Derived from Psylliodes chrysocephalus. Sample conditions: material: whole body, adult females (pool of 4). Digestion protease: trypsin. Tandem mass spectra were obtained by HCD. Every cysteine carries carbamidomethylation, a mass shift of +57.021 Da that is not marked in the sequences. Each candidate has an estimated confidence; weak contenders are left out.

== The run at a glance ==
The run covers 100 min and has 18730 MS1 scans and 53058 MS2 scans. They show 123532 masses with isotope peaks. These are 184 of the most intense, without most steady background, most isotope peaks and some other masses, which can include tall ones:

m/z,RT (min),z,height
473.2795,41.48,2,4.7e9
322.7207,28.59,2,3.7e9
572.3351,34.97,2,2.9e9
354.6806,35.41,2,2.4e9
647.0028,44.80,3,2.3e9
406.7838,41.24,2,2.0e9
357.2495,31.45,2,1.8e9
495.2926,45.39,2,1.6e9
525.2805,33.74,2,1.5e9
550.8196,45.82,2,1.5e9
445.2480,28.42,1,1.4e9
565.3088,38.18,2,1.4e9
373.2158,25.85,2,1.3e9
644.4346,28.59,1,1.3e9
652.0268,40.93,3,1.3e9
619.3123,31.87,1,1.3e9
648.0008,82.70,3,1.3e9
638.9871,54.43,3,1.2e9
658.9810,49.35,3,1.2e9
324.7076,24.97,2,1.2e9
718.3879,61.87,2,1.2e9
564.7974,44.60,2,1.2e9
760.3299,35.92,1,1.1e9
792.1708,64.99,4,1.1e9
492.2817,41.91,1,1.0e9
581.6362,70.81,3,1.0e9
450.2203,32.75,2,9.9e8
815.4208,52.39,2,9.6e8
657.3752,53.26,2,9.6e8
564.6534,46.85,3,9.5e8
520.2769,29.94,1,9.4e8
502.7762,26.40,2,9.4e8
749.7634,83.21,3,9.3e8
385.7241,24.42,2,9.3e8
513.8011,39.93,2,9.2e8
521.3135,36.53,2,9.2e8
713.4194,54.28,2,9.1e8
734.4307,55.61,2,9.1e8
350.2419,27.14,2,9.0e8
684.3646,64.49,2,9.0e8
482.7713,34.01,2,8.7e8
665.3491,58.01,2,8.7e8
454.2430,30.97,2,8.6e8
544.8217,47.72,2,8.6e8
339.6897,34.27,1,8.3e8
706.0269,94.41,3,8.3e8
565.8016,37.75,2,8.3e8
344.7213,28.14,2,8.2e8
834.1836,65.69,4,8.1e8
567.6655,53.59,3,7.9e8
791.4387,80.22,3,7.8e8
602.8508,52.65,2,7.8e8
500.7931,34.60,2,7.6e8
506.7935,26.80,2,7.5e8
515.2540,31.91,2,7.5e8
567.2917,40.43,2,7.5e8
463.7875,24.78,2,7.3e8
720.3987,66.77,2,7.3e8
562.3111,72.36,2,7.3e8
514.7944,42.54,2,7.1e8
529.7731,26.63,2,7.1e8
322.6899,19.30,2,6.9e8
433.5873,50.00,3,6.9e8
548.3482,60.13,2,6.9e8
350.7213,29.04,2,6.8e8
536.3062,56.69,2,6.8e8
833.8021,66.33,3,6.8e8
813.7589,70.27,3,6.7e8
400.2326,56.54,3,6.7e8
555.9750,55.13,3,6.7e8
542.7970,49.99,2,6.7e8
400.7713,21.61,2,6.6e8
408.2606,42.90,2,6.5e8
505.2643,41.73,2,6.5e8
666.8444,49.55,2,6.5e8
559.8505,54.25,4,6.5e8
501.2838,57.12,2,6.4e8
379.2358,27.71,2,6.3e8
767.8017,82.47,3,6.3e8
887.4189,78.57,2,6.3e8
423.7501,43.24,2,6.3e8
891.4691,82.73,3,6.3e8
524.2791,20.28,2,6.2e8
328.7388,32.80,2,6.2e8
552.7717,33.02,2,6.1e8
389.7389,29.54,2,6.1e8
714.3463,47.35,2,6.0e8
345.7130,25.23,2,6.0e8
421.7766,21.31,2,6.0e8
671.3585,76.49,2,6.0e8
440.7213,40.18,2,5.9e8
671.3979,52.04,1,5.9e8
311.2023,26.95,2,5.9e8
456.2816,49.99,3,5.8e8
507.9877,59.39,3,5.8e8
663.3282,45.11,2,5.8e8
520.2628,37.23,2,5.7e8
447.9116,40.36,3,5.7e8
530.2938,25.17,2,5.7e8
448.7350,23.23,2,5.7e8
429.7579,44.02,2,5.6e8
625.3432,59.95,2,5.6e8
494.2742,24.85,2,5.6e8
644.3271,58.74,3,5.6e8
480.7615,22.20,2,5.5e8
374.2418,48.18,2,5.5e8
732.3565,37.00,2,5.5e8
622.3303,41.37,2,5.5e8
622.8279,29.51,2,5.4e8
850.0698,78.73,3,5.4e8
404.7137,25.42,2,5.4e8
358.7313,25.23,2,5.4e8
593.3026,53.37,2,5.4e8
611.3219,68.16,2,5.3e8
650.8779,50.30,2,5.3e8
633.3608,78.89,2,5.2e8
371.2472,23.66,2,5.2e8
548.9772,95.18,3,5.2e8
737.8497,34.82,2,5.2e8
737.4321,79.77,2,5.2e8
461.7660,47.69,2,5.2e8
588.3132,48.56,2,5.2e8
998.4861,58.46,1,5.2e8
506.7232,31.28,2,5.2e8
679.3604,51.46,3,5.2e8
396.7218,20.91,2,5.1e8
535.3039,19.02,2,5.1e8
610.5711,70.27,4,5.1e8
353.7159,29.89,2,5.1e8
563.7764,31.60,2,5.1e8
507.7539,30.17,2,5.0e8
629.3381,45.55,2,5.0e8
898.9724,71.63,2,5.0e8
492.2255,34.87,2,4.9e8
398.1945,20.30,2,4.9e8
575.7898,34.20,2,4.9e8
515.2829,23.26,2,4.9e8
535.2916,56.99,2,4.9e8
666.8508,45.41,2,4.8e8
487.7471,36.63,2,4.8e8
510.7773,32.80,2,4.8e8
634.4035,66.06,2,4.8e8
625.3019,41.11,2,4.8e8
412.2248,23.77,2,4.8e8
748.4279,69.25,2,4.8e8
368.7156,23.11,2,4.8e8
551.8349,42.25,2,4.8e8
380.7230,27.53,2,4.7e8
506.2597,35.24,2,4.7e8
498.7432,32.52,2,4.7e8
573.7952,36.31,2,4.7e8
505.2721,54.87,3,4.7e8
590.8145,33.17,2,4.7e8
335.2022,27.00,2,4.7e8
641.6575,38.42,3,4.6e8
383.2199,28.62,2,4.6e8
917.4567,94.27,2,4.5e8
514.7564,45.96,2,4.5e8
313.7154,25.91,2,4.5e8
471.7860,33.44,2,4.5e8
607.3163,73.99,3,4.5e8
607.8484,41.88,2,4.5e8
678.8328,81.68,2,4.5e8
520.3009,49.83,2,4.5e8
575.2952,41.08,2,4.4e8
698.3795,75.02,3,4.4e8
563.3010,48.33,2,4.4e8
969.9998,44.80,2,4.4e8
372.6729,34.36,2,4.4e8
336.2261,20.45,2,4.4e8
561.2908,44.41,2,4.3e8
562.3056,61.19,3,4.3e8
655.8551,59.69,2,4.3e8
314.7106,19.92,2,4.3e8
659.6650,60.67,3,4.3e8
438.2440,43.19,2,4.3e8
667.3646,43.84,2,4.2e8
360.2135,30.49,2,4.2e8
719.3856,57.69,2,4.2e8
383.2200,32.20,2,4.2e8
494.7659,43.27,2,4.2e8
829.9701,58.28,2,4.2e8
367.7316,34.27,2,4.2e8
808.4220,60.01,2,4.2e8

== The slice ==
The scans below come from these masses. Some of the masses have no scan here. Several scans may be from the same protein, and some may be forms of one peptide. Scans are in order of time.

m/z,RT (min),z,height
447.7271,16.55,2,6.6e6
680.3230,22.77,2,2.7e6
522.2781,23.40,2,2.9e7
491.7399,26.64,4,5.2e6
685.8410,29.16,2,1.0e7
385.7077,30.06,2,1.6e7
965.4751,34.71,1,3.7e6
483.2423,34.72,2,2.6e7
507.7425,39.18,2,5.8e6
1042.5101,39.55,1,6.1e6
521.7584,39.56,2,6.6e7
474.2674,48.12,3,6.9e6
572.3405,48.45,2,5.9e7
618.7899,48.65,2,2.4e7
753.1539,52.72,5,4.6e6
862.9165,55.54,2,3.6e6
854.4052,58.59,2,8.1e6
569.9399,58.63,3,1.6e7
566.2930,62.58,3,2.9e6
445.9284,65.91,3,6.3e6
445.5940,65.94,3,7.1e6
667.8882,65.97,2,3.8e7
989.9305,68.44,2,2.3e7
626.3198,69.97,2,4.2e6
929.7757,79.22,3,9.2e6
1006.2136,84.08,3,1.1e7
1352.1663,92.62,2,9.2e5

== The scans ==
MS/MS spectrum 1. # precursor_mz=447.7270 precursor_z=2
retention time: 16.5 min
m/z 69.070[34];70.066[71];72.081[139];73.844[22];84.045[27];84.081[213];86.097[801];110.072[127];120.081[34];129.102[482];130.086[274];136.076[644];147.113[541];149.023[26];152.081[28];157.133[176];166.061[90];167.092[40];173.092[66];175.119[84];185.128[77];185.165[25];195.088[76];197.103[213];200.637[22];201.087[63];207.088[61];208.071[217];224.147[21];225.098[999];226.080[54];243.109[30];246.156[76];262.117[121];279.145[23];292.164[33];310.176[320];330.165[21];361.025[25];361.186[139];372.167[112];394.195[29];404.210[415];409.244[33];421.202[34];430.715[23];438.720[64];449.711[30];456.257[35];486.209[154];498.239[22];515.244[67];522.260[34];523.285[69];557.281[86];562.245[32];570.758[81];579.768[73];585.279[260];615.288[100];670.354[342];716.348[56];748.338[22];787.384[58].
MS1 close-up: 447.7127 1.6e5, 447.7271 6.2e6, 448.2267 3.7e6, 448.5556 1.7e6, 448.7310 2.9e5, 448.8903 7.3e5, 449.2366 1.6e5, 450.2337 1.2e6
Rank 1: SHFNVYK
Estimated confidence: 99%
Other candidates: none
Annotation:
m/z 72.081: imm(V)
m/z 84.081: imm(K-NH3)
m/z 110.072: imm(H)
m/z 120.081: imm(F)
m/z 129.102: y1-H2O
m/z 130.086: y1-NH3
m/z 136.076: imm(Y)
m/z 147.113: y1
m/z 197.103: a2
m/z 207.088: b2-H2O
m/z 225.098: b2
m/z 262.117: FN internal
m/z 292.164: y2-H2O
m/z 310.176: y2
m/z 361.186: FNV internal
m/z 372.167: b3
m/z 404.210: y6 2+
m/z 409.244: y3
m/z 438.720: precursor-H2O 2+
m/z 486.209: b4
m/z 523.285: y4
m/z 557.281: a5
m/z 585.279: b5
m/z 670.354: y5
m/z 748.338: b6

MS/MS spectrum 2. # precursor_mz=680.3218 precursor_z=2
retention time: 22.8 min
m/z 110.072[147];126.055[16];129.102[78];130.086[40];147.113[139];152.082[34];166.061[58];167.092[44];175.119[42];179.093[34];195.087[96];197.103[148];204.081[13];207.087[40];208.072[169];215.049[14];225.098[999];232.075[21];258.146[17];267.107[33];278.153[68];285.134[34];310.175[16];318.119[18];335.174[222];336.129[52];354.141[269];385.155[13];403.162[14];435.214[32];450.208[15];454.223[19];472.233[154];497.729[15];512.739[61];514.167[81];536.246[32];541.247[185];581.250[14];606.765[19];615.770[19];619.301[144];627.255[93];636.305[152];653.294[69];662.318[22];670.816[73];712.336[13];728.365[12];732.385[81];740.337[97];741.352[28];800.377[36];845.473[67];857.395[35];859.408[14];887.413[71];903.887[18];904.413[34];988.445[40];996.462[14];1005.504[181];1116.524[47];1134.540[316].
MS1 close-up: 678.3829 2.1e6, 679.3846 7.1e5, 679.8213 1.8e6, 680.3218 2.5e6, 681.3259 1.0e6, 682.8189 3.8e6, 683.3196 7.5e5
Rank 1: SHECLIFHGMK isolated at M+1
Estimated confidence: 99%
Other candidates: none
Annotation:
m/z 110.072: imm(H)
m/z 129.102: y1-H2O
m/z 130.086: y1-NH3
m/z 147.113: y1
m/z 167.092: HG-CO internal
m/z 195.087: HG internal
m/z 197.103: a2
m/z 207.087: b2-H2O
m/z 225.098: b2
m/z 267.107: HE internal
m/z 278.153: y2
m/z 285.134: FH internal
m/z 335.174: y3
m/z 336.129: b3-H2O
m/z 354.141: b3
m/z 385.155: ECL-H2O internal
m/z 403.162: ECL internal
m/z 454.223: y4-H2O
m/z 472.233: y4
m/z 512.739: b8 2+
m/z 514.167: b4
m/z 541.247: b9 2+
m/z 606.765: b10 2+
m/z 619.301: y5
m/z 627.255: b5
m/z 636.305: y10 2+
m/z 670.816: precursor-H2O 2+
m/z 732.385: y6
m/z 740.337: b6
m/z 845.473: y7
m/z 859.408: a7
m/z 887.413: b7
m/z 1005.504: y8
m/z 1116.524: y9-H2O
m/z 1134.540: y9

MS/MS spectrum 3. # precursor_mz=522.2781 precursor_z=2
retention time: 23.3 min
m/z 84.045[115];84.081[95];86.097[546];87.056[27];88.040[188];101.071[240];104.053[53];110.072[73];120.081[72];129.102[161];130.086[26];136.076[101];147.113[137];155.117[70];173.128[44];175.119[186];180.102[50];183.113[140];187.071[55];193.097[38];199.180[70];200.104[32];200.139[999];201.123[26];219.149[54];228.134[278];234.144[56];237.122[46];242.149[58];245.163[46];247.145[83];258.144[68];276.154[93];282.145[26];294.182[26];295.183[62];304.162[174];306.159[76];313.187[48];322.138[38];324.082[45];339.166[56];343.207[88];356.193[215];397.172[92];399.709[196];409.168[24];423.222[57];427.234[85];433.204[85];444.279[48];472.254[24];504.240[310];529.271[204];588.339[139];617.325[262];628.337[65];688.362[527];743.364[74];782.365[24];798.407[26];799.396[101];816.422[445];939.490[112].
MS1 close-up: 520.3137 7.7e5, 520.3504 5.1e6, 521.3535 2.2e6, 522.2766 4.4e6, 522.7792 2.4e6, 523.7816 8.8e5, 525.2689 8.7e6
Rank 1: NLQQDALNK
Estimated confidence: 35%
Other candidates: another sequence or form 65%
Annotation:
m/z 84.045: imm(Q-NH3)
m/z 84.081: imm(K-NH3)
m/z 86.097: imm(L/I)
m/z 87.056: a1
m/z 88.040: imm(D)
m/z 101.071: imm(Q)
m/z 129.102: y1-H2O
m/z 130.086: y1-NH3
m/z 147.113: y1
m/z 187.071: DA internal
m/z 200.139: a2
m/z 228.134: b2
m/z 242.149: LQ internal
m/z 339.166: b3-NH3
m/z 356.193: b3
m/z 399.709: y7-H2O 2+
m/z 688.362: y6
m/z 798.407: y7-H2O
m/z 799.396: y7-NH3
m/z 816.422: y7

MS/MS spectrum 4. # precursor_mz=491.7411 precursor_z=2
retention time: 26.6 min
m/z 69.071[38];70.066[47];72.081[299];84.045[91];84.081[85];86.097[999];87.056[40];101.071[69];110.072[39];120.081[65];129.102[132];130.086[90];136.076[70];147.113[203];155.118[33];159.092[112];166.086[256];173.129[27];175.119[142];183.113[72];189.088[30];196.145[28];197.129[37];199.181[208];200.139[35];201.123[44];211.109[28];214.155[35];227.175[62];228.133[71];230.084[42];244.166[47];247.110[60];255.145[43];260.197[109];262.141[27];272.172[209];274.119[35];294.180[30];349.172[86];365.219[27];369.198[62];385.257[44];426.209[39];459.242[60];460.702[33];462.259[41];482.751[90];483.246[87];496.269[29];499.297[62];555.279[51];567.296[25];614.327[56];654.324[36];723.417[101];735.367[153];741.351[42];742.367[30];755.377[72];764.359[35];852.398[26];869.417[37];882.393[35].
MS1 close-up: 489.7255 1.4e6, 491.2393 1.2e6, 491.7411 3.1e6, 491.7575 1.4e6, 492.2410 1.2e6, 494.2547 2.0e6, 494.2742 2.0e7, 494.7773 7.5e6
Rank 1: VM[Oxidation]SWLSDK isolated at M+1
Estimated confidence: 99%
Other candidates: none
Annotation:
m/z 72.081: imm(V)
m/z 84.081: imm(K-NH3)
m/z 86.097: imm(L/I)
m/z 129.102: y1-H2O
m/z 130.086: y1-NH3
m/z 147.113: y1
m/z 159.092: imm(W)
m/z 183.113: b2-CH4SO
m/z 247.110: b2
m/z 262.141: y2
m/z 349.172: y3
m/z 459.242: precursor-CH4SO 2+
m/z 462.259: y4
m/z 735.367: y6
m/z 882.393: y7

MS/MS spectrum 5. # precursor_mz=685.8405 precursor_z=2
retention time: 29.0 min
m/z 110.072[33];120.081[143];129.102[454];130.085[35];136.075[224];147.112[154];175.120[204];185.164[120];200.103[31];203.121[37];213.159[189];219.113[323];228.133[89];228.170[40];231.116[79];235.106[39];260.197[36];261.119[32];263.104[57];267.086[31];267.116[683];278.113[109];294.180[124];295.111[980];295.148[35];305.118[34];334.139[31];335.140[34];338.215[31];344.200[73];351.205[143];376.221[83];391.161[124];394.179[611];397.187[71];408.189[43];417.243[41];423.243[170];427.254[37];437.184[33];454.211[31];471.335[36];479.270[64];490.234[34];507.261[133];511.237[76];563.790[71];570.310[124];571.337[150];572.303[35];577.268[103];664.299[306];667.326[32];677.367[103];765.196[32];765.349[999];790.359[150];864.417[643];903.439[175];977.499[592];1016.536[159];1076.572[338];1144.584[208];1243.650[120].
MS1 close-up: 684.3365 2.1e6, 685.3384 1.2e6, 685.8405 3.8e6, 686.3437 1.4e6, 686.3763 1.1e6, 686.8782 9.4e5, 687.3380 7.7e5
Rank 1: YMVLVTSSNSNR
Estimated confidence: 99%
Other candidates: none
Annotation:
m/z 136.075: imm(Y)
m/z 175.120: y1
m/z 185.164: VL-CO internal
m/z 203.121: MV-CO internal
m/z 213.159: VL internal
m/z 231.116: MV internal
m/z 267.116: a2
m/z 295.111: b2
m/z 344.200: MVL internal
m/z 394.179: b3
m/z 479.270: a4
m/z 490.234: y4
m/z 507.261: b4
m/z 577.268: y5
m/z 664.299: y6
m/z 765.349: y7
m/z 864.417: y8
m/z 977.499: y9
m/z 1076.572: y10
Further peaks fit a co-eluting peptide: KVQLIEEDLER (2+), giving b2 228.170, y3 417.243, y6 790.359, y7 903.439, y9 1144.584, y10 1243.650

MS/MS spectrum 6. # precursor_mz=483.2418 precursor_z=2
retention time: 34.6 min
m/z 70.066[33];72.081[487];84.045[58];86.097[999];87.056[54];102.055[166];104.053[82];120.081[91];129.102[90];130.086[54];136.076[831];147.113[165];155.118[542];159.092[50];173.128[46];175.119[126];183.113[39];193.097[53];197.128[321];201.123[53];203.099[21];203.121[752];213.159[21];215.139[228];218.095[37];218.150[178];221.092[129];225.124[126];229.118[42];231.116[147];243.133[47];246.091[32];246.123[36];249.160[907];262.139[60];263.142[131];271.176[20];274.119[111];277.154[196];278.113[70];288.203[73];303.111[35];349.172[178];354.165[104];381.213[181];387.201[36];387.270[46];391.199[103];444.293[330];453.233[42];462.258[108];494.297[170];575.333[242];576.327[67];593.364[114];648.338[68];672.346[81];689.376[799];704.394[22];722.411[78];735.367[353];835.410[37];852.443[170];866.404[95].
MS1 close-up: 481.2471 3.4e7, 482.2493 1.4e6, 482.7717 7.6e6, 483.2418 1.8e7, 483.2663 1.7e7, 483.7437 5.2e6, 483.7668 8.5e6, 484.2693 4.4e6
Rank 1: VMSWLSDK
Estimated confidence: 99%
Other candidates: none
Annotation:
m/z 72.081: imm(V)
m/z 86.097: imm(L/I)
m/z 104.053: imm(M)
m/z 129.102: y1-H2O
m/z 130.086: y1-NH3
m/z 147.113: y1
m/z 159.092: imm(W)
m/z 203.121: a2
m/z 231.116: b2
m/z 262.139: y2
m/z 349.172: y3
m/z 387.201: SWL internal
m/z 462.258: y4
m/z 648.338: y5
m/z 735.367: y6
m/z 866.404: y7
Further peaks fit a co-eluting peptide: ELEVLYAK (2+), giving y2 218.150, b2 243.133, y3 381.213, y4 494.297, y5 593.364, y6 722.411

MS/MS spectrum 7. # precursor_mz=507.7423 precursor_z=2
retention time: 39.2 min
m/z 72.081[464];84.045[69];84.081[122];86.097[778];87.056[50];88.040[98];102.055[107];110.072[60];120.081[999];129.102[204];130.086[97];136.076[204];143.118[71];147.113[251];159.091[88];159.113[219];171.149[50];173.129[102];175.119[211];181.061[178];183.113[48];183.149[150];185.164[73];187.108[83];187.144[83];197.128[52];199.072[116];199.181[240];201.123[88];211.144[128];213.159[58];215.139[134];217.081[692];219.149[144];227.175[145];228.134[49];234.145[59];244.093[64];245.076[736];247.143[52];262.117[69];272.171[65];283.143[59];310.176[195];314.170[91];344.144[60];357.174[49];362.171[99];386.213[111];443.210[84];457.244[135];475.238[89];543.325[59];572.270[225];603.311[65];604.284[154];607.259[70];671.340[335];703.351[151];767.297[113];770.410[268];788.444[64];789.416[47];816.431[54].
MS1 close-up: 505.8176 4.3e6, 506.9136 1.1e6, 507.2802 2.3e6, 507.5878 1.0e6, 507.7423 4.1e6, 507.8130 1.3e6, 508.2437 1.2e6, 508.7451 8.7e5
Rank 1: DEVVDFYK
Estimated confidence: 99%
Other candidates: none
Annotation:
m/z 72.081: imm(V)
m/z 84.045: imm(E-H2O)
m/z 84.081: imm(K-NH3)
m/z 88.040: a1
m/z 102.055: imm(E)
m/z 120.081: imm(F)
m/z 129.102: y1-H2O
m/z 130.086: y1-NH3
m/z 136.076: imm(Y)
m/z 147.113: y1
m/z 217.081: a2
m/z 245.076: b2
m/z 310.176: y2
m/z 314.170: VVD internal
m/z 344.144: b3
m/z 362.171: VDF internal
m/z 443.210: b4
m/z 457.244: y3
m/z 572.270: y4
m/z 671.340: y5
m/z 770.410: y6

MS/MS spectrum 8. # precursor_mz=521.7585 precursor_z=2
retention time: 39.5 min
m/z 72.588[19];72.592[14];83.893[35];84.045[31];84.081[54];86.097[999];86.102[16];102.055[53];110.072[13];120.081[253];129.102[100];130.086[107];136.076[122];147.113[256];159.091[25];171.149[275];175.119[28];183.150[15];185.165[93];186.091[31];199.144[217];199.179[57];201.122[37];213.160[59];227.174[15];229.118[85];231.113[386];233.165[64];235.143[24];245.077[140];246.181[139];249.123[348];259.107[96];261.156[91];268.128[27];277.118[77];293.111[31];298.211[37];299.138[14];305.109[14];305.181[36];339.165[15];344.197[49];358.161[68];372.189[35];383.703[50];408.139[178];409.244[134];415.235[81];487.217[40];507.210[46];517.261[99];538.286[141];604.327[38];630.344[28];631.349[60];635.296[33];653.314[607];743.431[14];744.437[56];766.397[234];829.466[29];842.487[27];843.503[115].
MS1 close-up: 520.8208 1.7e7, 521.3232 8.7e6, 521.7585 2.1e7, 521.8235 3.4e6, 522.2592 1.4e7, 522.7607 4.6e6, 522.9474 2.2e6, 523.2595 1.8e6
Rank 1: EFIDEYVK
Estimated confidence: 99%
Other candidates: none
Annotation:
m/z 84.045: imm(E-H2O)
m/z 84.081: imm(K-NH3)
m/z 86.097: imm(L/I)
m/z 102.055: a1
m/z 120.081: imm(F)
m/z 129.102: y1-H2O
m/z 130.086: y1-NH3
m/z 136.076: imm(Y)
m/z 147.113: y1
m/z 201.122: ID-CO internal
m/z 229.118: ID internal
m/z 245.077: DE internal
m/z 246.181: y2
m/z 249.123: a2
m/z 259.107: b2-H2O
m/z 277.118: b2
m/z 293.111: EY internal
m/z 358.161: IDE internal
m/z 372.189: b3-H2O
m/z 383.703: y6 2+
m/z 408.139: DEY internal
m/z 409.244: y3
m/z 487.217: b4-H2O
m/z 507.210: DEYV internal
m/z 538.286: y4
m/z 653.314: y5
m/z 766.397: y6

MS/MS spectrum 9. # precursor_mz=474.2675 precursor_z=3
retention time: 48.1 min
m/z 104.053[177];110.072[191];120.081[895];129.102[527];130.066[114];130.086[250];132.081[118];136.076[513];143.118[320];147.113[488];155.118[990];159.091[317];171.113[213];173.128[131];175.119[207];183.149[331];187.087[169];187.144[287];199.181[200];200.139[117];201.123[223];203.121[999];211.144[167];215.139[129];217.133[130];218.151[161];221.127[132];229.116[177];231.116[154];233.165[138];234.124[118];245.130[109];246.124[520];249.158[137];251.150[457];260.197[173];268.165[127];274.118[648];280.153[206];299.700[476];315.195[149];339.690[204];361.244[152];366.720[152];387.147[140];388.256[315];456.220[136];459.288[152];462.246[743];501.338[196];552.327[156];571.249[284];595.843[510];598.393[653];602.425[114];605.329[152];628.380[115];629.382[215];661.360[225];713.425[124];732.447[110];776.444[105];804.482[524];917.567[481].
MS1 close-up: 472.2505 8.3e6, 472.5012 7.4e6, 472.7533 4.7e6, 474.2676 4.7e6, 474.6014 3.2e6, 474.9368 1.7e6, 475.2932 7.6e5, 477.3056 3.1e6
Against scan 6, this peptide measures about 455.31 Da heavier. Shared peaks include scan 6's b2 and y1. Moved by the same mass: scan 6's y3 to 804.482 (y7 here), y4 to 917.567 (y8 here).
Rank 1: VMSWLSDKITLK
Estimated confidence: 99%
Other candidates: none
Annotation:
m/z 104.053: imm(M)
m/z 129.102: y1-H2O
m/z 130.086: y1-NH3
m/z 147.113: y1
m/z 159.091: imm(W)
m/z 203.121: a2
m/z 231.116: b2
m/z 260.197: y2
m/z 361.244: y3
m/z 459.288: y8 2+
m/z 552.327: y9 2+
m/z 595.843: y10 2+
m/z 602.425: y5
m/z 661.360: y11 2+
m/z 804.482: y7
m/z 917.567: y8

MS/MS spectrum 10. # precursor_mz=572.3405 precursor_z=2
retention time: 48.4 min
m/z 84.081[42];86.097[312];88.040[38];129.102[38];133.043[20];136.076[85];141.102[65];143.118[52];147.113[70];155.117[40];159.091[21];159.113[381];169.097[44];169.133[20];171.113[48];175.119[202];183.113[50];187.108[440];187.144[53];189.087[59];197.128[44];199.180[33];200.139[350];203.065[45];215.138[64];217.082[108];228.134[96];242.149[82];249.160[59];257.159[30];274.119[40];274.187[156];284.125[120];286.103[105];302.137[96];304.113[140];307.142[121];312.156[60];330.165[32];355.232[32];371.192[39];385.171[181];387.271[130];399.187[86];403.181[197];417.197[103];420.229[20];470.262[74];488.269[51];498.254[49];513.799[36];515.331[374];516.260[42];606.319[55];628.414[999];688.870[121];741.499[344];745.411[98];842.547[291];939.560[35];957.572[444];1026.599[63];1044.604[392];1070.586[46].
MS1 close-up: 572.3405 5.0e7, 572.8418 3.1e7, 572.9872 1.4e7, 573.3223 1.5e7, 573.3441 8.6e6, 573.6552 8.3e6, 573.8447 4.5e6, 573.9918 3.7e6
Rank 1: VSDTILQIVR
Estimated confidence: 99%
Other candidates: none
Annotation:
m/z 86.097: imm(L/I)
m/z 88.040: imm(D)
m/z 159.113: a2
m/z 169.097: b2-H2O
m/z 175.119: y1
m/z 187.108: b2
m/z 187.144: TI-CO internal
m/z 189.087: DT-CO internal
m/z 197.128: TI-H2O internal
m/z 203.065: SD internal
m/z 215.138: TI internal
m/z 217.082: DT internal
m/z 242.149: LQ internal
m/z 257.159: y2-NH3
m/z 274.187: y2
m/z 284.125: b3-H2O
m/z 286.103: SDT-H2O internal
m/z 302.137: b3
m/z 304.113: SDT internal
m/z 312.156: DTI-H2O internal
m/z 330.165: DTI internal
m/z 355.232: ILQ internal
m/z 385.171: b4-H2O
m/z 387.271: y3
m/z 403.181: b4
m/z 417.197: SDTI internal
m/z 498.254: b5-H2O
m/z 513.799: y9-H2O 2+
m/z 515.331: y4
m/z 628.414: y5
m/z 741.499: y6
m/z 842.547: y7
m/z 939.560: y8-H2O
m/z 957.572: y8
m/z 1026.599: y9-H2O
m/z 1044.604: y9

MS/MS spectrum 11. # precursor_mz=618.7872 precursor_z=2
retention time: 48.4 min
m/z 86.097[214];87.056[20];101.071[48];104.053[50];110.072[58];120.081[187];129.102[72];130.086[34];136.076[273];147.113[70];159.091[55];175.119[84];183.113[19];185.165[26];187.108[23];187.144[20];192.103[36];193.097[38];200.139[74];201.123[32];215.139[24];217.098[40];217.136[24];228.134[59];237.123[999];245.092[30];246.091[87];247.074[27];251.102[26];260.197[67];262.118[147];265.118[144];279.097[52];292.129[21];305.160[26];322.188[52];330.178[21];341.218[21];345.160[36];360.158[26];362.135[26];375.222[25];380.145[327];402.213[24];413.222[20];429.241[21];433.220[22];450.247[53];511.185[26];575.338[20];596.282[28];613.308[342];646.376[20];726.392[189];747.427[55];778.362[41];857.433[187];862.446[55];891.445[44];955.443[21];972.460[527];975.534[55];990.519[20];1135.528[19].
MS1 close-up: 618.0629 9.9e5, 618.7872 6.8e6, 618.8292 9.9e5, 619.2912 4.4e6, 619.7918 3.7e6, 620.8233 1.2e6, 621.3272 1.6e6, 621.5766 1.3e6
Rank 1: TYDMIYQFR
Estimated confidence: 99%
Other candidates: none
Annotation:
m/z 86.097: imm(L/I)
m/z 101.071: imm(Q)
m/z 104.053: imm(M)
m/z 120.081: imm(F)
m/z 136.076: imm(Y)
m/z 175.119: y1
m/z 237.123: a2
m/z 247.074: DM internal
m/z 251.102: YD-CO internal
m/z 265.118: b2
m/z 279.097: YD internal
m/z 292.129: YQ internal
m/z 305.160: y2-NH3
m/z 322.188: y2
m/z 360.158: DMI internal
m/z 362.135: b3-H2O
m/z 380.145: b3
m/z 433.220: y3-NH3
m/z 450.247: y3
m/z 511.185: b4
m/z 596.282: y4-NH3
m/z 613.308: y4
m/z 726.392: y5
m/z 857.433: y6
m/z 972.460: y7
m/z 1135.528: y8

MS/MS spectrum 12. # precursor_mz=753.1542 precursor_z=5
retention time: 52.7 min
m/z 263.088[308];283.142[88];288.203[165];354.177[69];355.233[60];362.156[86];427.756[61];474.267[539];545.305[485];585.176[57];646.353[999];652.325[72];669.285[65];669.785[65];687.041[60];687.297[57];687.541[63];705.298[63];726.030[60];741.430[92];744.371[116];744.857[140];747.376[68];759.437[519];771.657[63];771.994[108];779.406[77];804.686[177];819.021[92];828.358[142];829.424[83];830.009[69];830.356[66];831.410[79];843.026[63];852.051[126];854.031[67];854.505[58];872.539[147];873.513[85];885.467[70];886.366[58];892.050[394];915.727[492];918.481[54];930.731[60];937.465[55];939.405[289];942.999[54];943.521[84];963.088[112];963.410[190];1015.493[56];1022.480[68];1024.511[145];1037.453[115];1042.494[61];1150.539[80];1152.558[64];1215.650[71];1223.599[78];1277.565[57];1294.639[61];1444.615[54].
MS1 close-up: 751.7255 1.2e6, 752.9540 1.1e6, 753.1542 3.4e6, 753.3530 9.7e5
Rank 1: MMVSLCTANRDESMTTDHHAAQADAAALLTAGELR isolated at M+3
Estimated confidence: 55%
Other candidates: MMVSLCTAN[Deamidated]RDESMTTDHHAAQADAAALLTAGELR isolated at M+2 30%; another sequence or form 15%
The extra dalton could be deamidation or an isotope peak.
Annotation (first sequence):
m/z 263.088: b2
m/z 288.203: y2
m/z 362.156: b3
m/z 427.756: y8-H2O 2+
m/z 474.267: y4
m/z 545.305: y5
m/z 646.353: y6
m/z 741.430: y7-H2O
m/z 759.437: y7
m/z 830.009: b22 3+
m/z 854.505: y8-H2O
m/z 892.050: b24 3+
m/z 915.727: b25 3+
m/z 939.405: b26 3+
m/z 963.088: b27 3+
m/z 963.410: b17-H2O 2+

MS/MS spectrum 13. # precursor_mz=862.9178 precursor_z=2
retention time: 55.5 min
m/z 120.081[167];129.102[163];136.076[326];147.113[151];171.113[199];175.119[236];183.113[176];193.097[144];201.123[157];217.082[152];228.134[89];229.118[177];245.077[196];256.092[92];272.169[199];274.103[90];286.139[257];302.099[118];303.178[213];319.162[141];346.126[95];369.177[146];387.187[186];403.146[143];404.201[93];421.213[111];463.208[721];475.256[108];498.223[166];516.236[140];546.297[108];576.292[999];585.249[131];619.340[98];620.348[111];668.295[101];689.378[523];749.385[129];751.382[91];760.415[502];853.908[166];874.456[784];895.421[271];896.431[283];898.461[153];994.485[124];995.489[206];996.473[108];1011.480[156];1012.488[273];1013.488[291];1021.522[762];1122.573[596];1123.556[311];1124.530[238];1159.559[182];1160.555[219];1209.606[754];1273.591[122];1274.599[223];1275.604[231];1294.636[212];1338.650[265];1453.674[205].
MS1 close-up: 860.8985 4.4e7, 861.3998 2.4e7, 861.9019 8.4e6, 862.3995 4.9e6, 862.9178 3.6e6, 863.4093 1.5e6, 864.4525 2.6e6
Rank 1: LGTDESTFNAILCQR
Estimated confidence: 99%
Other candidates: none
Annotation:
m/z 120.081: imm(F)
m/z 171.113: b2
m/z 175.119: y1
m/z 217.082: TD internal
m/z 245.077: DE internal
m/z 256.092: GTD-H2O internal
m/z 274.103: GTD internal
m/z 303.178: y2
m/z 346.126: TDE internal
m/z 369.177: b4-H2O
m/z 387.187: b4
m/z 403.146: GTDE internal
m/z 463.208: y3
m/z 498.223: b5-H2O
m/z 516.236: b5
m/z 576.292: y4
m/z 585.249: b6-H2O
m/z 689.378: y5
m/z 760.415: y6
m/z 853.908: precursor-H2O 2+
m/z 874.456: y7
m/z 1021.522: y8
m/z 1122.573: y9
m/z 1209.606: y10
m/z 1338.650: y11
m/z 1453.674: y12

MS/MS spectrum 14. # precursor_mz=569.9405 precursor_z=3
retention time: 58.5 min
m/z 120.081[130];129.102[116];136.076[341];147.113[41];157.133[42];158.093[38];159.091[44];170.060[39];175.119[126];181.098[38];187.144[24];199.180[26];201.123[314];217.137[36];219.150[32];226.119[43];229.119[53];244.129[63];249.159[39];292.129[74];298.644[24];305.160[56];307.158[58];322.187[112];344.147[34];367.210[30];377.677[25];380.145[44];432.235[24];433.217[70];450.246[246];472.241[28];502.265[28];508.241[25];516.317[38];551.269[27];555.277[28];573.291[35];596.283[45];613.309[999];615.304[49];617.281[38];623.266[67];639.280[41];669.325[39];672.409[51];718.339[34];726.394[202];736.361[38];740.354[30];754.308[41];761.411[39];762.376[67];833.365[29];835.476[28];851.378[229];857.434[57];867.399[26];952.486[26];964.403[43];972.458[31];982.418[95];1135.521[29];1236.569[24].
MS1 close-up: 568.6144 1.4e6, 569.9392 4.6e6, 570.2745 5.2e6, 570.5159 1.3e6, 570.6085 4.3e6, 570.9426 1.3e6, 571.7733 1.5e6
Relative to scan 11, this peptide measures about 471.24 Da heavier. Recurring here: scan 11's y1, y2, y3, y4, y5, y6, y7 and y8. Shifted by that mass: scan 11's b3 to 851.378 (b7 here), b4 to 982.418 (b8 here).
Rank 1: DLDKTYDMIYQFR
Estimated confidence: 99%
Other candidates: none
Annotation:
m/z 120.081: imm(F)
m/z 136.076: imm(Y)
m/z 158.093: y1-NH3
m/z 175.119: y1
m/z 201.123: a2
m/z 229.119: b2
m/z 244.129: DK internal
m/z 292.129: YQ internal
m/z 298.644: y4-NH3 2+
m/z 305.160: y2-NH3
m/z 307.158: y4 2+
m/z 322.187: y2
m/z 344.147: b3
m/z 380.145: TYD internal
m/z 432.235: y3-H2O
m/z 433.217: y3-NH3
m/z 450.246: y3
m/z 472.241: b4
m/z 508.241: DKTY internal
m/z 555.277: b5-H2O
m/z 573.291: b5
m/z 596.283: y4-NH3
m/z 613.309: y4
m/z 718.339: b6-H2O
m/z 726.394: y5
m/z 740.354: y11 2+
m/z 833.365: b7-H2O
m/z 851.378: b7
m/z 857.434: y6
m/z 964.403: b8-H2O
m/z 972.458: y7
m/z 982.418: b8
m/z 1135.521: y8
m/z 1236.569: y9

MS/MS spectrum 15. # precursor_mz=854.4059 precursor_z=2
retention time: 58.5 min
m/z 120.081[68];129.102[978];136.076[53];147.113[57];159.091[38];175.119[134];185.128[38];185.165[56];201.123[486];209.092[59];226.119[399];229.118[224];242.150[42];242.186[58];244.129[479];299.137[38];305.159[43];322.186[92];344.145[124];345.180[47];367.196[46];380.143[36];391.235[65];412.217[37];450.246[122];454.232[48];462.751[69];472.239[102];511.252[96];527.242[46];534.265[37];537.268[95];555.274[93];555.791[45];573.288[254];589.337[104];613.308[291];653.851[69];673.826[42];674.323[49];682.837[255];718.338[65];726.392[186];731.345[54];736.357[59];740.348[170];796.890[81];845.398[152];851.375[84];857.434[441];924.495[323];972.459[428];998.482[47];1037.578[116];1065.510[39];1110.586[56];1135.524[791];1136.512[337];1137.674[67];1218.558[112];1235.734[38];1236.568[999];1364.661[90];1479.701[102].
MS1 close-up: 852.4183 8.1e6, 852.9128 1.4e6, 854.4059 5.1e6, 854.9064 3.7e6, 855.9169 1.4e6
Same neutral mass as scan 14, in a different charge state and at about the same time. The peaks in common include scan 14's y3, y4, y5, y6, y7, y8, y9 and y11 2+.
Rank 1: DLDKTYDMIYQFR
Estimated confidence: 99%
Other candidates: none
Annotation:
m/z 120.081: imm(F)
m/z 136.076: imm(Y)
m/z 175.119: y1
m/z 201.123: a2
m/z 229.118: b2
m/z 244.129: DK internal
m/z 305.159: y2-NH3
m/z 322.186: y2
m/z 344.145: b3
m/z 380.143: TYD internal
m/z 450.246: y3
m/z 454.232: b4-H2O
m/z 472.239: b4
m/z 555.274: b5-H2O
m/z 573.288: b5
m/z 613.308: y4
m/z 673.826: y10-H2O 2+
m/z 674.323: y10-NH3 2+
m/z 682.837: y10 2+
m/z 718.338: b6-H2O
m/z 726.392: y5
m/z 731.345: y11-H2O 2+
m/z 736.357: b6
m/z 740.348: y11 2+
m/z 796.890: y12 2+
m/z 845.398: precursor-H2O 2+
m/z 851.375: b7
m/z 857.434: y6
m/z 972.459: y7
m/z 1135.524: y8
m/z 1218.558: y9-H2O
m/z 1236.568: y9
m/z 1364.661: y10
m/z 1479.701: y11

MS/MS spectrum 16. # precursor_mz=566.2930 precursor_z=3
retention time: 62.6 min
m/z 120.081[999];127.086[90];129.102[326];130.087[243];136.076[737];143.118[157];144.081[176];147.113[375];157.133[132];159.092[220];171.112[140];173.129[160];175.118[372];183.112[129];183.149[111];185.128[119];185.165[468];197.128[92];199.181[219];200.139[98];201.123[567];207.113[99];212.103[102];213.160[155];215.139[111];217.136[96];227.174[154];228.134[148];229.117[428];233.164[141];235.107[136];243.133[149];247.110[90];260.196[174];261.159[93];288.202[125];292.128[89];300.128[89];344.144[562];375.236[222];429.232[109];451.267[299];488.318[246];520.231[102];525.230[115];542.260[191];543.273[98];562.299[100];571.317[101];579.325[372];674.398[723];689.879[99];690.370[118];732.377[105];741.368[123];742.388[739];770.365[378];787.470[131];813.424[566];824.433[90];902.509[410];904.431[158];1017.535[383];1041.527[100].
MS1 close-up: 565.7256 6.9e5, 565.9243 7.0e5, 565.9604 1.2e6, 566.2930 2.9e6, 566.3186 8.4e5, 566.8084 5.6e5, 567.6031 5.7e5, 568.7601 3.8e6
Rank 1: IGGNAEIDIAYQYLR isolated at M+1
Estimated confidence: 98%
Other candidates: none
Annotation:
m/z 136.076: imm(Y)
m/z 143.118: a2
m/z 171.112: b2
m/z 175.118: y1
m/z 200.139: a3
m/z 228.134: b3
m/z 288.202: y2
m/z 300.128: GGNA internal
m/z 451.267: y3
m/z 525.230: b6-NH3
m/z 542.260: b6
m/z 562.299: y4-NH3
m/z 579.325: y4
m/z 742.388: y5
m/z 770.365: b8
m/z 813.424: y6
m/z 1041.527: y8

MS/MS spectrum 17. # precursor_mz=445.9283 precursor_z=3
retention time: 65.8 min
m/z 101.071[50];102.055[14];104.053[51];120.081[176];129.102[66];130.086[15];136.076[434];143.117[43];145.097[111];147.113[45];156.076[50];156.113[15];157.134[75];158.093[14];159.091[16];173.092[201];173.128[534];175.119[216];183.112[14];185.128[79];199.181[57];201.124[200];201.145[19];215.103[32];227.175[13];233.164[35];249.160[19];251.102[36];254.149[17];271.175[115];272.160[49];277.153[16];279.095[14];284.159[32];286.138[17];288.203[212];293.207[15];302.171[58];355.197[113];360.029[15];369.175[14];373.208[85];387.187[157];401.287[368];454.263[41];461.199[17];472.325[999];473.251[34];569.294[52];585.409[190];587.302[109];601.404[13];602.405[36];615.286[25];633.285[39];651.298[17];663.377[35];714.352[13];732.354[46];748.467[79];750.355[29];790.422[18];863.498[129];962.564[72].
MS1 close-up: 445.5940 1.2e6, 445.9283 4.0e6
Rank 1: TVTAVDYLAIIR isolated at M+1
Estimated confidence: 99%
Other candidates: none
Annotation:
m/z 136.076: imm(Y)
m/z 145.097: TA-CO internal
m/z 157.134: LA-CO internal
m/z 158.093: y1-NH3
m/z 173.092: TA internal
m/z 173.128: a2
m/z 175.119: y1
m/z 183.112: b2-H2O
m/z 185.128: LA internal
m/z 199.181: II-CO internal
m/z 201.124: b2
m/z 201.145: y3 2+
m/z 215.103: VD internal
m/z 227.175: II internal
m/z 249.160: YL-CO internal
m/z 251.102: DY-CO internal
m/z 254.149: VTA-H2O internal
m/z 271.175: y2-NH3
m/z 272.160: VTA internal
m/z 277.153: YL internal
m/z 279.095: DY internal
m/z 284.159: b3-H2O
m/z 286.138: AVD internal
m/z 288.203: y2
m/z 293.207: y5 2+
m/z 302.171: b3
m/z 355.197: b4-H2O
m/z 373.208: b4
m/z 387.187: TAVD internal
m/z 401.287: y3
m/z 454.263: b5-H2O
m/z 472.325: y4
m/z 569.294: b6-H2O
m/z 585.409: y5
m/z 587.302: b6
m/z 732.354: b7-H2O
m/z 748.467: y6
m/z 863.498: y7
m/z 962.564: y8

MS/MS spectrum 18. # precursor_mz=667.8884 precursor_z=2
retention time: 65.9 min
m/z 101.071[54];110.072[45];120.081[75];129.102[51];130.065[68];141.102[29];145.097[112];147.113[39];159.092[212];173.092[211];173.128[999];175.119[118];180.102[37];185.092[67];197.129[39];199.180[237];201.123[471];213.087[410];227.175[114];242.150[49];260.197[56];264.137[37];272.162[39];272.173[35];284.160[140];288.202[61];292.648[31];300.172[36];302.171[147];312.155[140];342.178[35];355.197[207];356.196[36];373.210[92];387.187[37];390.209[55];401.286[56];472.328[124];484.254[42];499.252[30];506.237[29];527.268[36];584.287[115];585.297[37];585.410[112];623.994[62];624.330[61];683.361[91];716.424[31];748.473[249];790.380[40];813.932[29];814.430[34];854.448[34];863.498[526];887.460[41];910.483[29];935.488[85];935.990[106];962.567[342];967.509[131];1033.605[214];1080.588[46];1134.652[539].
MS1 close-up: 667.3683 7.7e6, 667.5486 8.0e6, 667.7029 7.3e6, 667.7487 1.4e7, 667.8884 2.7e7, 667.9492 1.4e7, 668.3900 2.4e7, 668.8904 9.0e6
Rank 1: TVTAVDYLAIIR
Estimated confidence: 99%
Other candidates: none
Annotation:
m/z 145.097: TA-CO internal
m/z 173.092: TA internal
m/z 173.128: a2
m/z 175.119: y1
m/z 199.180: II-CO internal
m/z 201.123: b2
m/z 227.175: II internal
m/z 272.162: VTA internal
m/z 284.160: b3-H2O
m/z 288.202: y2
m/z 302.171: b3
m/z 355.197: b4-H2O
m/z 373.210: b4
m/z 387.187: TAVD internal
m/z 401.286: y3
m/z 472.328: y4
m/z 585.410: y5
m/z 748.473: y6
m/z 863.498: y7
m/z 962.567: y8
m/z 1033.605: y9
m/z 1134.652: y10

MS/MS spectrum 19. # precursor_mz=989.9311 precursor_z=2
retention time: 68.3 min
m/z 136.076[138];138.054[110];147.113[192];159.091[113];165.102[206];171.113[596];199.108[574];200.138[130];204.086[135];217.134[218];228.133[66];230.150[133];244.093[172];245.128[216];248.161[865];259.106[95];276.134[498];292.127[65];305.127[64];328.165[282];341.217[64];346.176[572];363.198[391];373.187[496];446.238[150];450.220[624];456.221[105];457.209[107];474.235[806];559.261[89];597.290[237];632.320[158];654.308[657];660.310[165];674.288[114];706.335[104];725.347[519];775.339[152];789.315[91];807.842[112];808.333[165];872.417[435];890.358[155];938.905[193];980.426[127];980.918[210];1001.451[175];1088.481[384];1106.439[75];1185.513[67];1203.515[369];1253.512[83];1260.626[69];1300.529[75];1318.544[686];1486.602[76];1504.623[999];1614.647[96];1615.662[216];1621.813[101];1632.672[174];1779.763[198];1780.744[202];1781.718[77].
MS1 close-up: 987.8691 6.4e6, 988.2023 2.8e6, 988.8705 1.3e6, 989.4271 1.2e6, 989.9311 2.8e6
Rank 1: TPFQWDDSEFAGFSDTK isolated at M+1
Estimated confidence: 99%
Other candidates: none
Annotation:
m/z 147.113: y1
m/z 159.091: imm(W)
m/z 171.113: a2
m/z 199.108: b2
m/z 217.134: PF-CO internal
m/z 230.150: y2-H2O
m/z 245.128: PF internal
m/z 248.161: y2
m/z 276.134: FQ internal
m/z 292.127: GFS internal
m/z 328.165: b3-H2O
m/z 346.176: b3
m/z 373.187: PFQ internal
m/z 446.238: a4
m/z 450.220: y4
m/z 456.221: b4-H2O
m/z 457.209: b4-NH3
m/z 474.235: b4
m/z 597.290: y5
m/z 632.320: a5
m/z 654.308: y6
m/z 660.310: b5
m/z 725.347: y7
m/z 775.339: b6
m/z 789.315: PFQWDD internal
m/z 807.842: y14-H2O 2+
m/z 808.333: y14-NH3 2+
m/z 872.417: y8
m/z 890.358: b7
m/z 938.905: y16 2+
m/z 980.426: precursor-H2O 2+
m/z 980.918: precursor-NH3 2+
m/z 1001.451: y9
m/z 1088.481: y10
m/z 1106.439: b9
m/z 1185.513: y11-H2O
m/z 1203.515: y11
m/z 1253.512: b10
m/z 1300.529: y12-H2O
m/z 1318.544: y12
m/z 1486.602: y13-H2O
m/z 1504.623: y13
m/z 1615.662: b14
m/z 1632.672: y14
m/z 1779.763: y15

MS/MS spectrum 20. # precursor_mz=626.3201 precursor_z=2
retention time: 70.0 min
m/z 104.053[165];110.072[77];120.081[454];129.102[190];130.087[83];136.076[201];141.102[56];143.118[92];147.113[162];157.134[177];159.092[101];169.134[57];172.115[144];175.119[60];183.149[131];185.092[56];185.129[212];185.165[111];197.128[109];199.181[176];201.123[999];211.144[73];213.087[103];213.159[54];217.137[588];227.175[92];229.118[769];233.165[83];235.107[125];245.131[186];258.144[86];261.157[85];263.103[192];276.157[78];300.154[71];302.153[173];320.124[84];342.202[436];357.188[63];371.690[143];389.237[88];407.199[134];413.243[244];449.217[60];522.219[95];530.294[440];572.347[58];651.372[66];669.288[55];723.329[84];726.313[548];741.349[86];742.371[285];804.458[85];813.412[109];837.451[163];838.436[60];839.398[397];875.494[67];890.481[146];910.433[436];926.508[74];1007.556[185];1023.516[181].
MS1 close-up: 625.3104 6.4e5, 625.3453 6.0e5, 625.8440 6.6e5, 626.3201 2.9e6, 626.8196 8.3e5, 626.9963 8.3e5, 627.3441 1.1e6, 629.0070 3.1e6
Rank 1: DIIAIGFDMEK
Estimated confidence: 99%
Other candidates: none
Annotation:
m/z 104.053: imm(M)
m/z 120.081: imm(F)
m/z 129.102: y1-H2O
m/z 130.087: y1-NH3
m/z 147.113: y1
m/z 157.134: IA-CO internal
m/z 185.129: IA internal
m/z 199.181: II-CO internal
m/z 201.123: a2
m/z 227.175: II internal
m/z 229.118: b2
m/z 235.107: FD-CO internal
m/z 258.144: y2-H2O
m/z 263.103: FD internal
m/z 276.157: y2
m/z 320.124: GFD internal
m/z 342.202: b3
m/z 407.199: y3
m/z 413.243: b4
m/z 522.219: y4
m/z 669.288: y5
m/z 726.313: y6
m/z 839.398: y7
m/z 910.433: y8
m/z 1023.516: y9

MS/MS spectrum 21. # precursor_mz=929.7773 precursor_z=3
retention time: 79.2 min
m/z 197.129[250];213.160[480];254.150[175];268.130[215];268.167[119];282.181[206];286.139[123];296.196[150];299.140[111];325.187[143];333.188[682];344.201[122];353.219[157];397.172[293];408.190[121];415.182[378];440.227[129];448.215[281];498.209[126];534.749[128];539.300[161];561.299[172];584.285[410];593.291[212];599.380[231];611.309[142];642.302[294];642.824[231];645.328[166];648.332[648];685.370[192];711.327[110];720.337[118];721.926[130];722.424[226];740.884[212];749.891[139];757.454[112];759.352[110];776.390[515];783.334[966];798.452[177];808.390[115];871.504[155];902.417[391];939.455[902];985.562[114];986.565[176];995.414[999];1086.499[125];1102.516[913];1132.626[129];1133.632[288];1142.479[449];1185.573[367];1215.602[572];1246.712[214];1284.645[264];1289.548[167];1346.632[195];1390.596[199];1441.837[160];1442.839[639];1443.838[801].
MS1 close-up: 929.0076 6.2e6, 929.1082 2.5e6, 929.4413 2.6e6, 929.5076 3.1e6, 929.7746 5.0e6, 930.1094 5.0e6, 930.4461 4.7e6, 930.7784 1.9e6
Rank 1: VIMTEAYSSIENTMLYYQSLDGTR isolated at M+2
Estimated confidence: 99%
Other candidates: none
Annotation:
m/z 213.160: b2
m/z 286.139: LDG internal
m/z 333.188: y3
m/z 344.201: b3
m/z 448.215: y4
m/z 561.299: y5
m/z 645.328: b6
m/z 648.332: y6
m/z 776.390: y7
m/z 808.390: b7
m/z 939.455: y8
m/z 1102.516: y9
m/z 1215.602: y10
m/z 1346.632: y11

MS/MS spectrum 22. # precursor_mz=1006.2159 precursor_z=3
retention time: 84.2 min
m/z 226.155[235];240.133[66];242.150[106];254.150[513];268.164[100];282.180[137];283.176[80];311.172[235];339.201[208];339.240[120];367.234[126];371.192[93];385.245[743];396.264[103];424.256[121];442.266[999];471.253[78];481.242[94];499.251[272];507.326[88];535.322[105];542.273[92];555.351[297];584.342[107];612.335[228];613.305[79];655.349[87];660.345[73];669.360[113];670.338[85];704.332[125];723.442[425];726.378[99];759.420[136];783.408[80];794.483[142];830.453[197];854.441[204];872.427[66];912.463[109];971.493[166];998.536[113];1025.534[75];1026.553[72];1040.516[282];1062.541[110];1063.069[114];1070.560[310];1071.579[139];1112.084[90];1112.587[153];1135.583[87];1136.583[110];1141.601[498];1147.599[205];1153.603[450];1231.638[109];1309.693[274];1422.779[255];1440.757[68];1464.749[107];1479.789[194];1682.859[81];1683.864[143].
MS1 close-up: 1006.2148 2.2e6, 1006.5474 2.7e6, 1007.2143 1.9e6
Rank 1: NLQQDALNKVTHELVRQVTSPHTMVR isolated at M+2
Estimated confidence: 55%
Other candidates: another sequence or form 45%
Annotation:
m/z 783.408: b7
m/z 1025.534: b9

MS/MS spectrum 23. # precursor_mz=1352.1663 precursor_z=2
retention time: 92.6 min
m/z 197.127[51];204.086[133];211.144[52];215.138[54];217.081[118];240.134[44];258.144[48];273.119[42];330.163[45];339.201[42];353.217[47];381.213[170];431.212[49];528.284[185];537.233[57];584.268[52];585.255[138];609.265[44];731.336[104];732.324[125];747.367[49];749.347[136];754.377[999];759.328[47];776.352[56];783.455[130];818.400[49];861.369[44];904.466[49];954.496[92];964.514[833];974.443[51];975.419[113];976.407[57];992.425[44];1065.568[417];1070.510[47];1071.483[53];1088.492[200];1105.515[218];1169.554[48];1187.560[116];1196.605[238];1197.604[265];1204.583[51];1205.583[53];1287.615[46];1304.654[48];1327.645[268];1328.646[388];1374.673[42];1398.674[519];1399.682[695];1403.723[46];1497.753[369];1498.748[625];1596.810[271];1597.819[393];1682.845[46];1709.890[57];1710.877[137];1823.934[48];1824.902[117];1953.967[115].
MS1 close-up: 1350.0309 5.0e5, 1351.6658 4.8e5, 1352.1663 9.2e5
Rank 1: SELTGNFENLVVAMMTPLPEFYAK isolated at M+2
Estimated confidence: 99%
Other candidates: none
Annotation:
m/z 197.127: LT-H2O internal
m/z 211.144: PL internal
m/z 215.138: LT internal
m/z 217.081: b2
m/z 273.119: TGN internal
m/z 330.163: b3
m/z 381.213: y3
m/z 431.212: b4
m/z 528.284: y4
m/z 537.233: PEFY internal
m/z 584.268: b6-H2O
m/z 585.255: b6-NH3
m/z 731.336: b7-H2O
m/z 732.324: b7-NH3
m/z 747.367: PLPEFY internal
m/z 749.347: b7
m/z 754.377: y6
m/z 861.369: b8-NH3
m/z 964.514: y8
m/z 975.419: b9-NH3
m/z 992.425: b9
m/z 1065.568: y9
m/z 1088.492: b10-NH3
m/z 1105.515: b10
m/z 1187.560: b11-NH3
m/z 1196.605: y10
m/z 1197.604: y10 isotope
m/z 1204.583: b11
m/z 1205.583: b11 isotope
m/z 1327.645: y11
m/z 1328.646: y11 isotope
m/z 1374.673: b13
m/z 1398.674: y12
m/z 1399.682: y12 isotope
m/z 1497.753: y13
m/z 1498.748: y13 isotope
m/z 1596.810: y14
m/z 1597.819: y14 isotope
m/z 1709.890: y15
m/z 1823.934: y16

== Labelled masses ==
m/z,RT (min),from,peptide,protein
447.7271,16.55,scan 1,SHFNVYK,alpha-glucosidase (A0A9P0CI95)
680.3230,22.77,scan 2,SHECLIFHGMK isolated at M+1,alpha-glucosidase (A0A9P0CI95)
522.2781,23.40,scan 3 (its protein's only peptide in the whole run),NLQQDALNK (only a guess),"Transformation/transcription domain-associated protein (A0A9P0D158), if the peptide is right (rests on one peptide)"
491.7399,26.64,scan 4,VM[Oxidation]SWLSDK isolated at M+1,alpha-glucosidase (A0A9P0CI95)
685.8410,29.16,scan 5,YMVLVTSSNSNR,alpha-glucosidase (A0A9P0CI95)
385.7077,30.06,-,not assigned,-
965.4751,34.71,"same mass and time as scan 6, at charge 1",VMSWLSDK,alpha-glucosidase (A0A9P0CI95)
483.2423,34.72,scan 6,VMSWLSDK,alpha-glucosidase (A0A9P0CI95)
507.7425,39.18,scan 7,DEVVDFYK,alpha-glucosidase (A0A9P0CI95)
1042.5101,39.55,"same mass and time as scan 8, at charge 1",EFIDEYVK,alpha-glucosidase (A0A9P0CI95)
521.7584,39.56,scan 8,EFIDEYVK,alpha-glucosidase (A0A9P0CI95)
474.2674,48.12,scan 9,VMSWLSDKITLK,alpha-glucosidase (A0A9P0CI95)
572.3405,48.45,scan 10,VSDTILQIVR,alpha-glucosidase (A0A9P0CI95)
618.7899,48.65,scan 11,TYDMIYQFR,alpha-glucosidase (A0A9P0CI95)
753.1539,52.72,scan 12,MMVSLCTANRDESMTTDHHAAQADAAALLTAGELR isolated at M+3 (uncertain),Annexin (A0A9P0G8K2)
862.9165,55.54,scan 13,LGTDESTFNAILCQR,Annexin (A0A9P0G8K2)
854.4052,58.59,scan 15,DLDKTYDMIYQFR,alpha-glucosidase (A0A9P0CI95)
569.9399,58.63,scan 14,DLDKTYDMIYQFR,alpha-glucosidase (A0A9P0CI95)
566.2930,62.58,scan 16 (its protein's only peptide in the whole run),IGGNAEIDIAYQYLR isolated at M+1,"Tryptophan--tRNA ligase, cytoplasmic (A0A9P0CM28) (rests on one peptide)"
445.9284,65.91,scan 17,TVTAVDYLAIIR isolated at M+1,alpha-glucosidase (A0A9P0CI95)
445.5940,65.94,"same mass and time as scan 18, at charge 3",TVTAVDYLAIIR,alpha-glucosidase (A0A9P0CI95)
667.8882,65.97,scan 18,TVTAVDYLAIIR,alpha-glucosidase (A0A9P0CI95)
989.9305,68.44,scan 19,TPFQWDDSEFAGFSDTK isolated at M+1,alpha-glucosidase (A0A9P0CI95)
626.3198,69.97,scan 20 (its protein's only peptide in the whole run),DIIAIGFDMEK,"Tryptophan--tRNA ligase, cytoplasmic (A0A9P0CM28) (rests on one peptide)"
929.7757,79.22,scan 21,VIMTEAYSSIENTMLYYQSLDGTR isolated at M+2,alpha-glucosidase (A0A9P0CI95)
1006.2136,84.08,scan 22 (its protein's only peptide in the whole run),NLQQDALNKVTHELVRQVTSPHTMVR isolated at M+2 (uncertain),"Transformation/transcription domain-associated protein (A0A9P0D158), if the peptide is right (rests on one peptide)"
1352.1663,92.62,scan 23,SELTGNFENLVVAMMTPLPEFYAK isolated at M+2,Annexin (A0A9P0G8K2)

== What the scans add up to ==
- Scans 1, 2, 4, 5, 6, 7, 8, 9, 10, 11, 14, 15, 17, 18, 19 and 21: 13 peptides of alpha-glucosidase (PSYICH_LOCUS2102, A0A9P0CI95). These scans cover residues 268-288, 297-320, 438-454, 480-486, 498-519, 536-543, 548-559 and 561-583 of its 597 residues.
- Scans 12, 13 and 23: 3 peptides of Annexin (PSYICH_LOCUS1839, A0A9P0G8K2). These scans cover residues 236-259 and 317-366 of its 484 residues.
- Scans 16 and 20: 2 peptides of Tryptophan--tRNA ligase, cytoplasmic (PSYICH_LOCUS2402, A0A9P0CM28). These scans cover residues 160-170 and 328-342 of its 407 residues.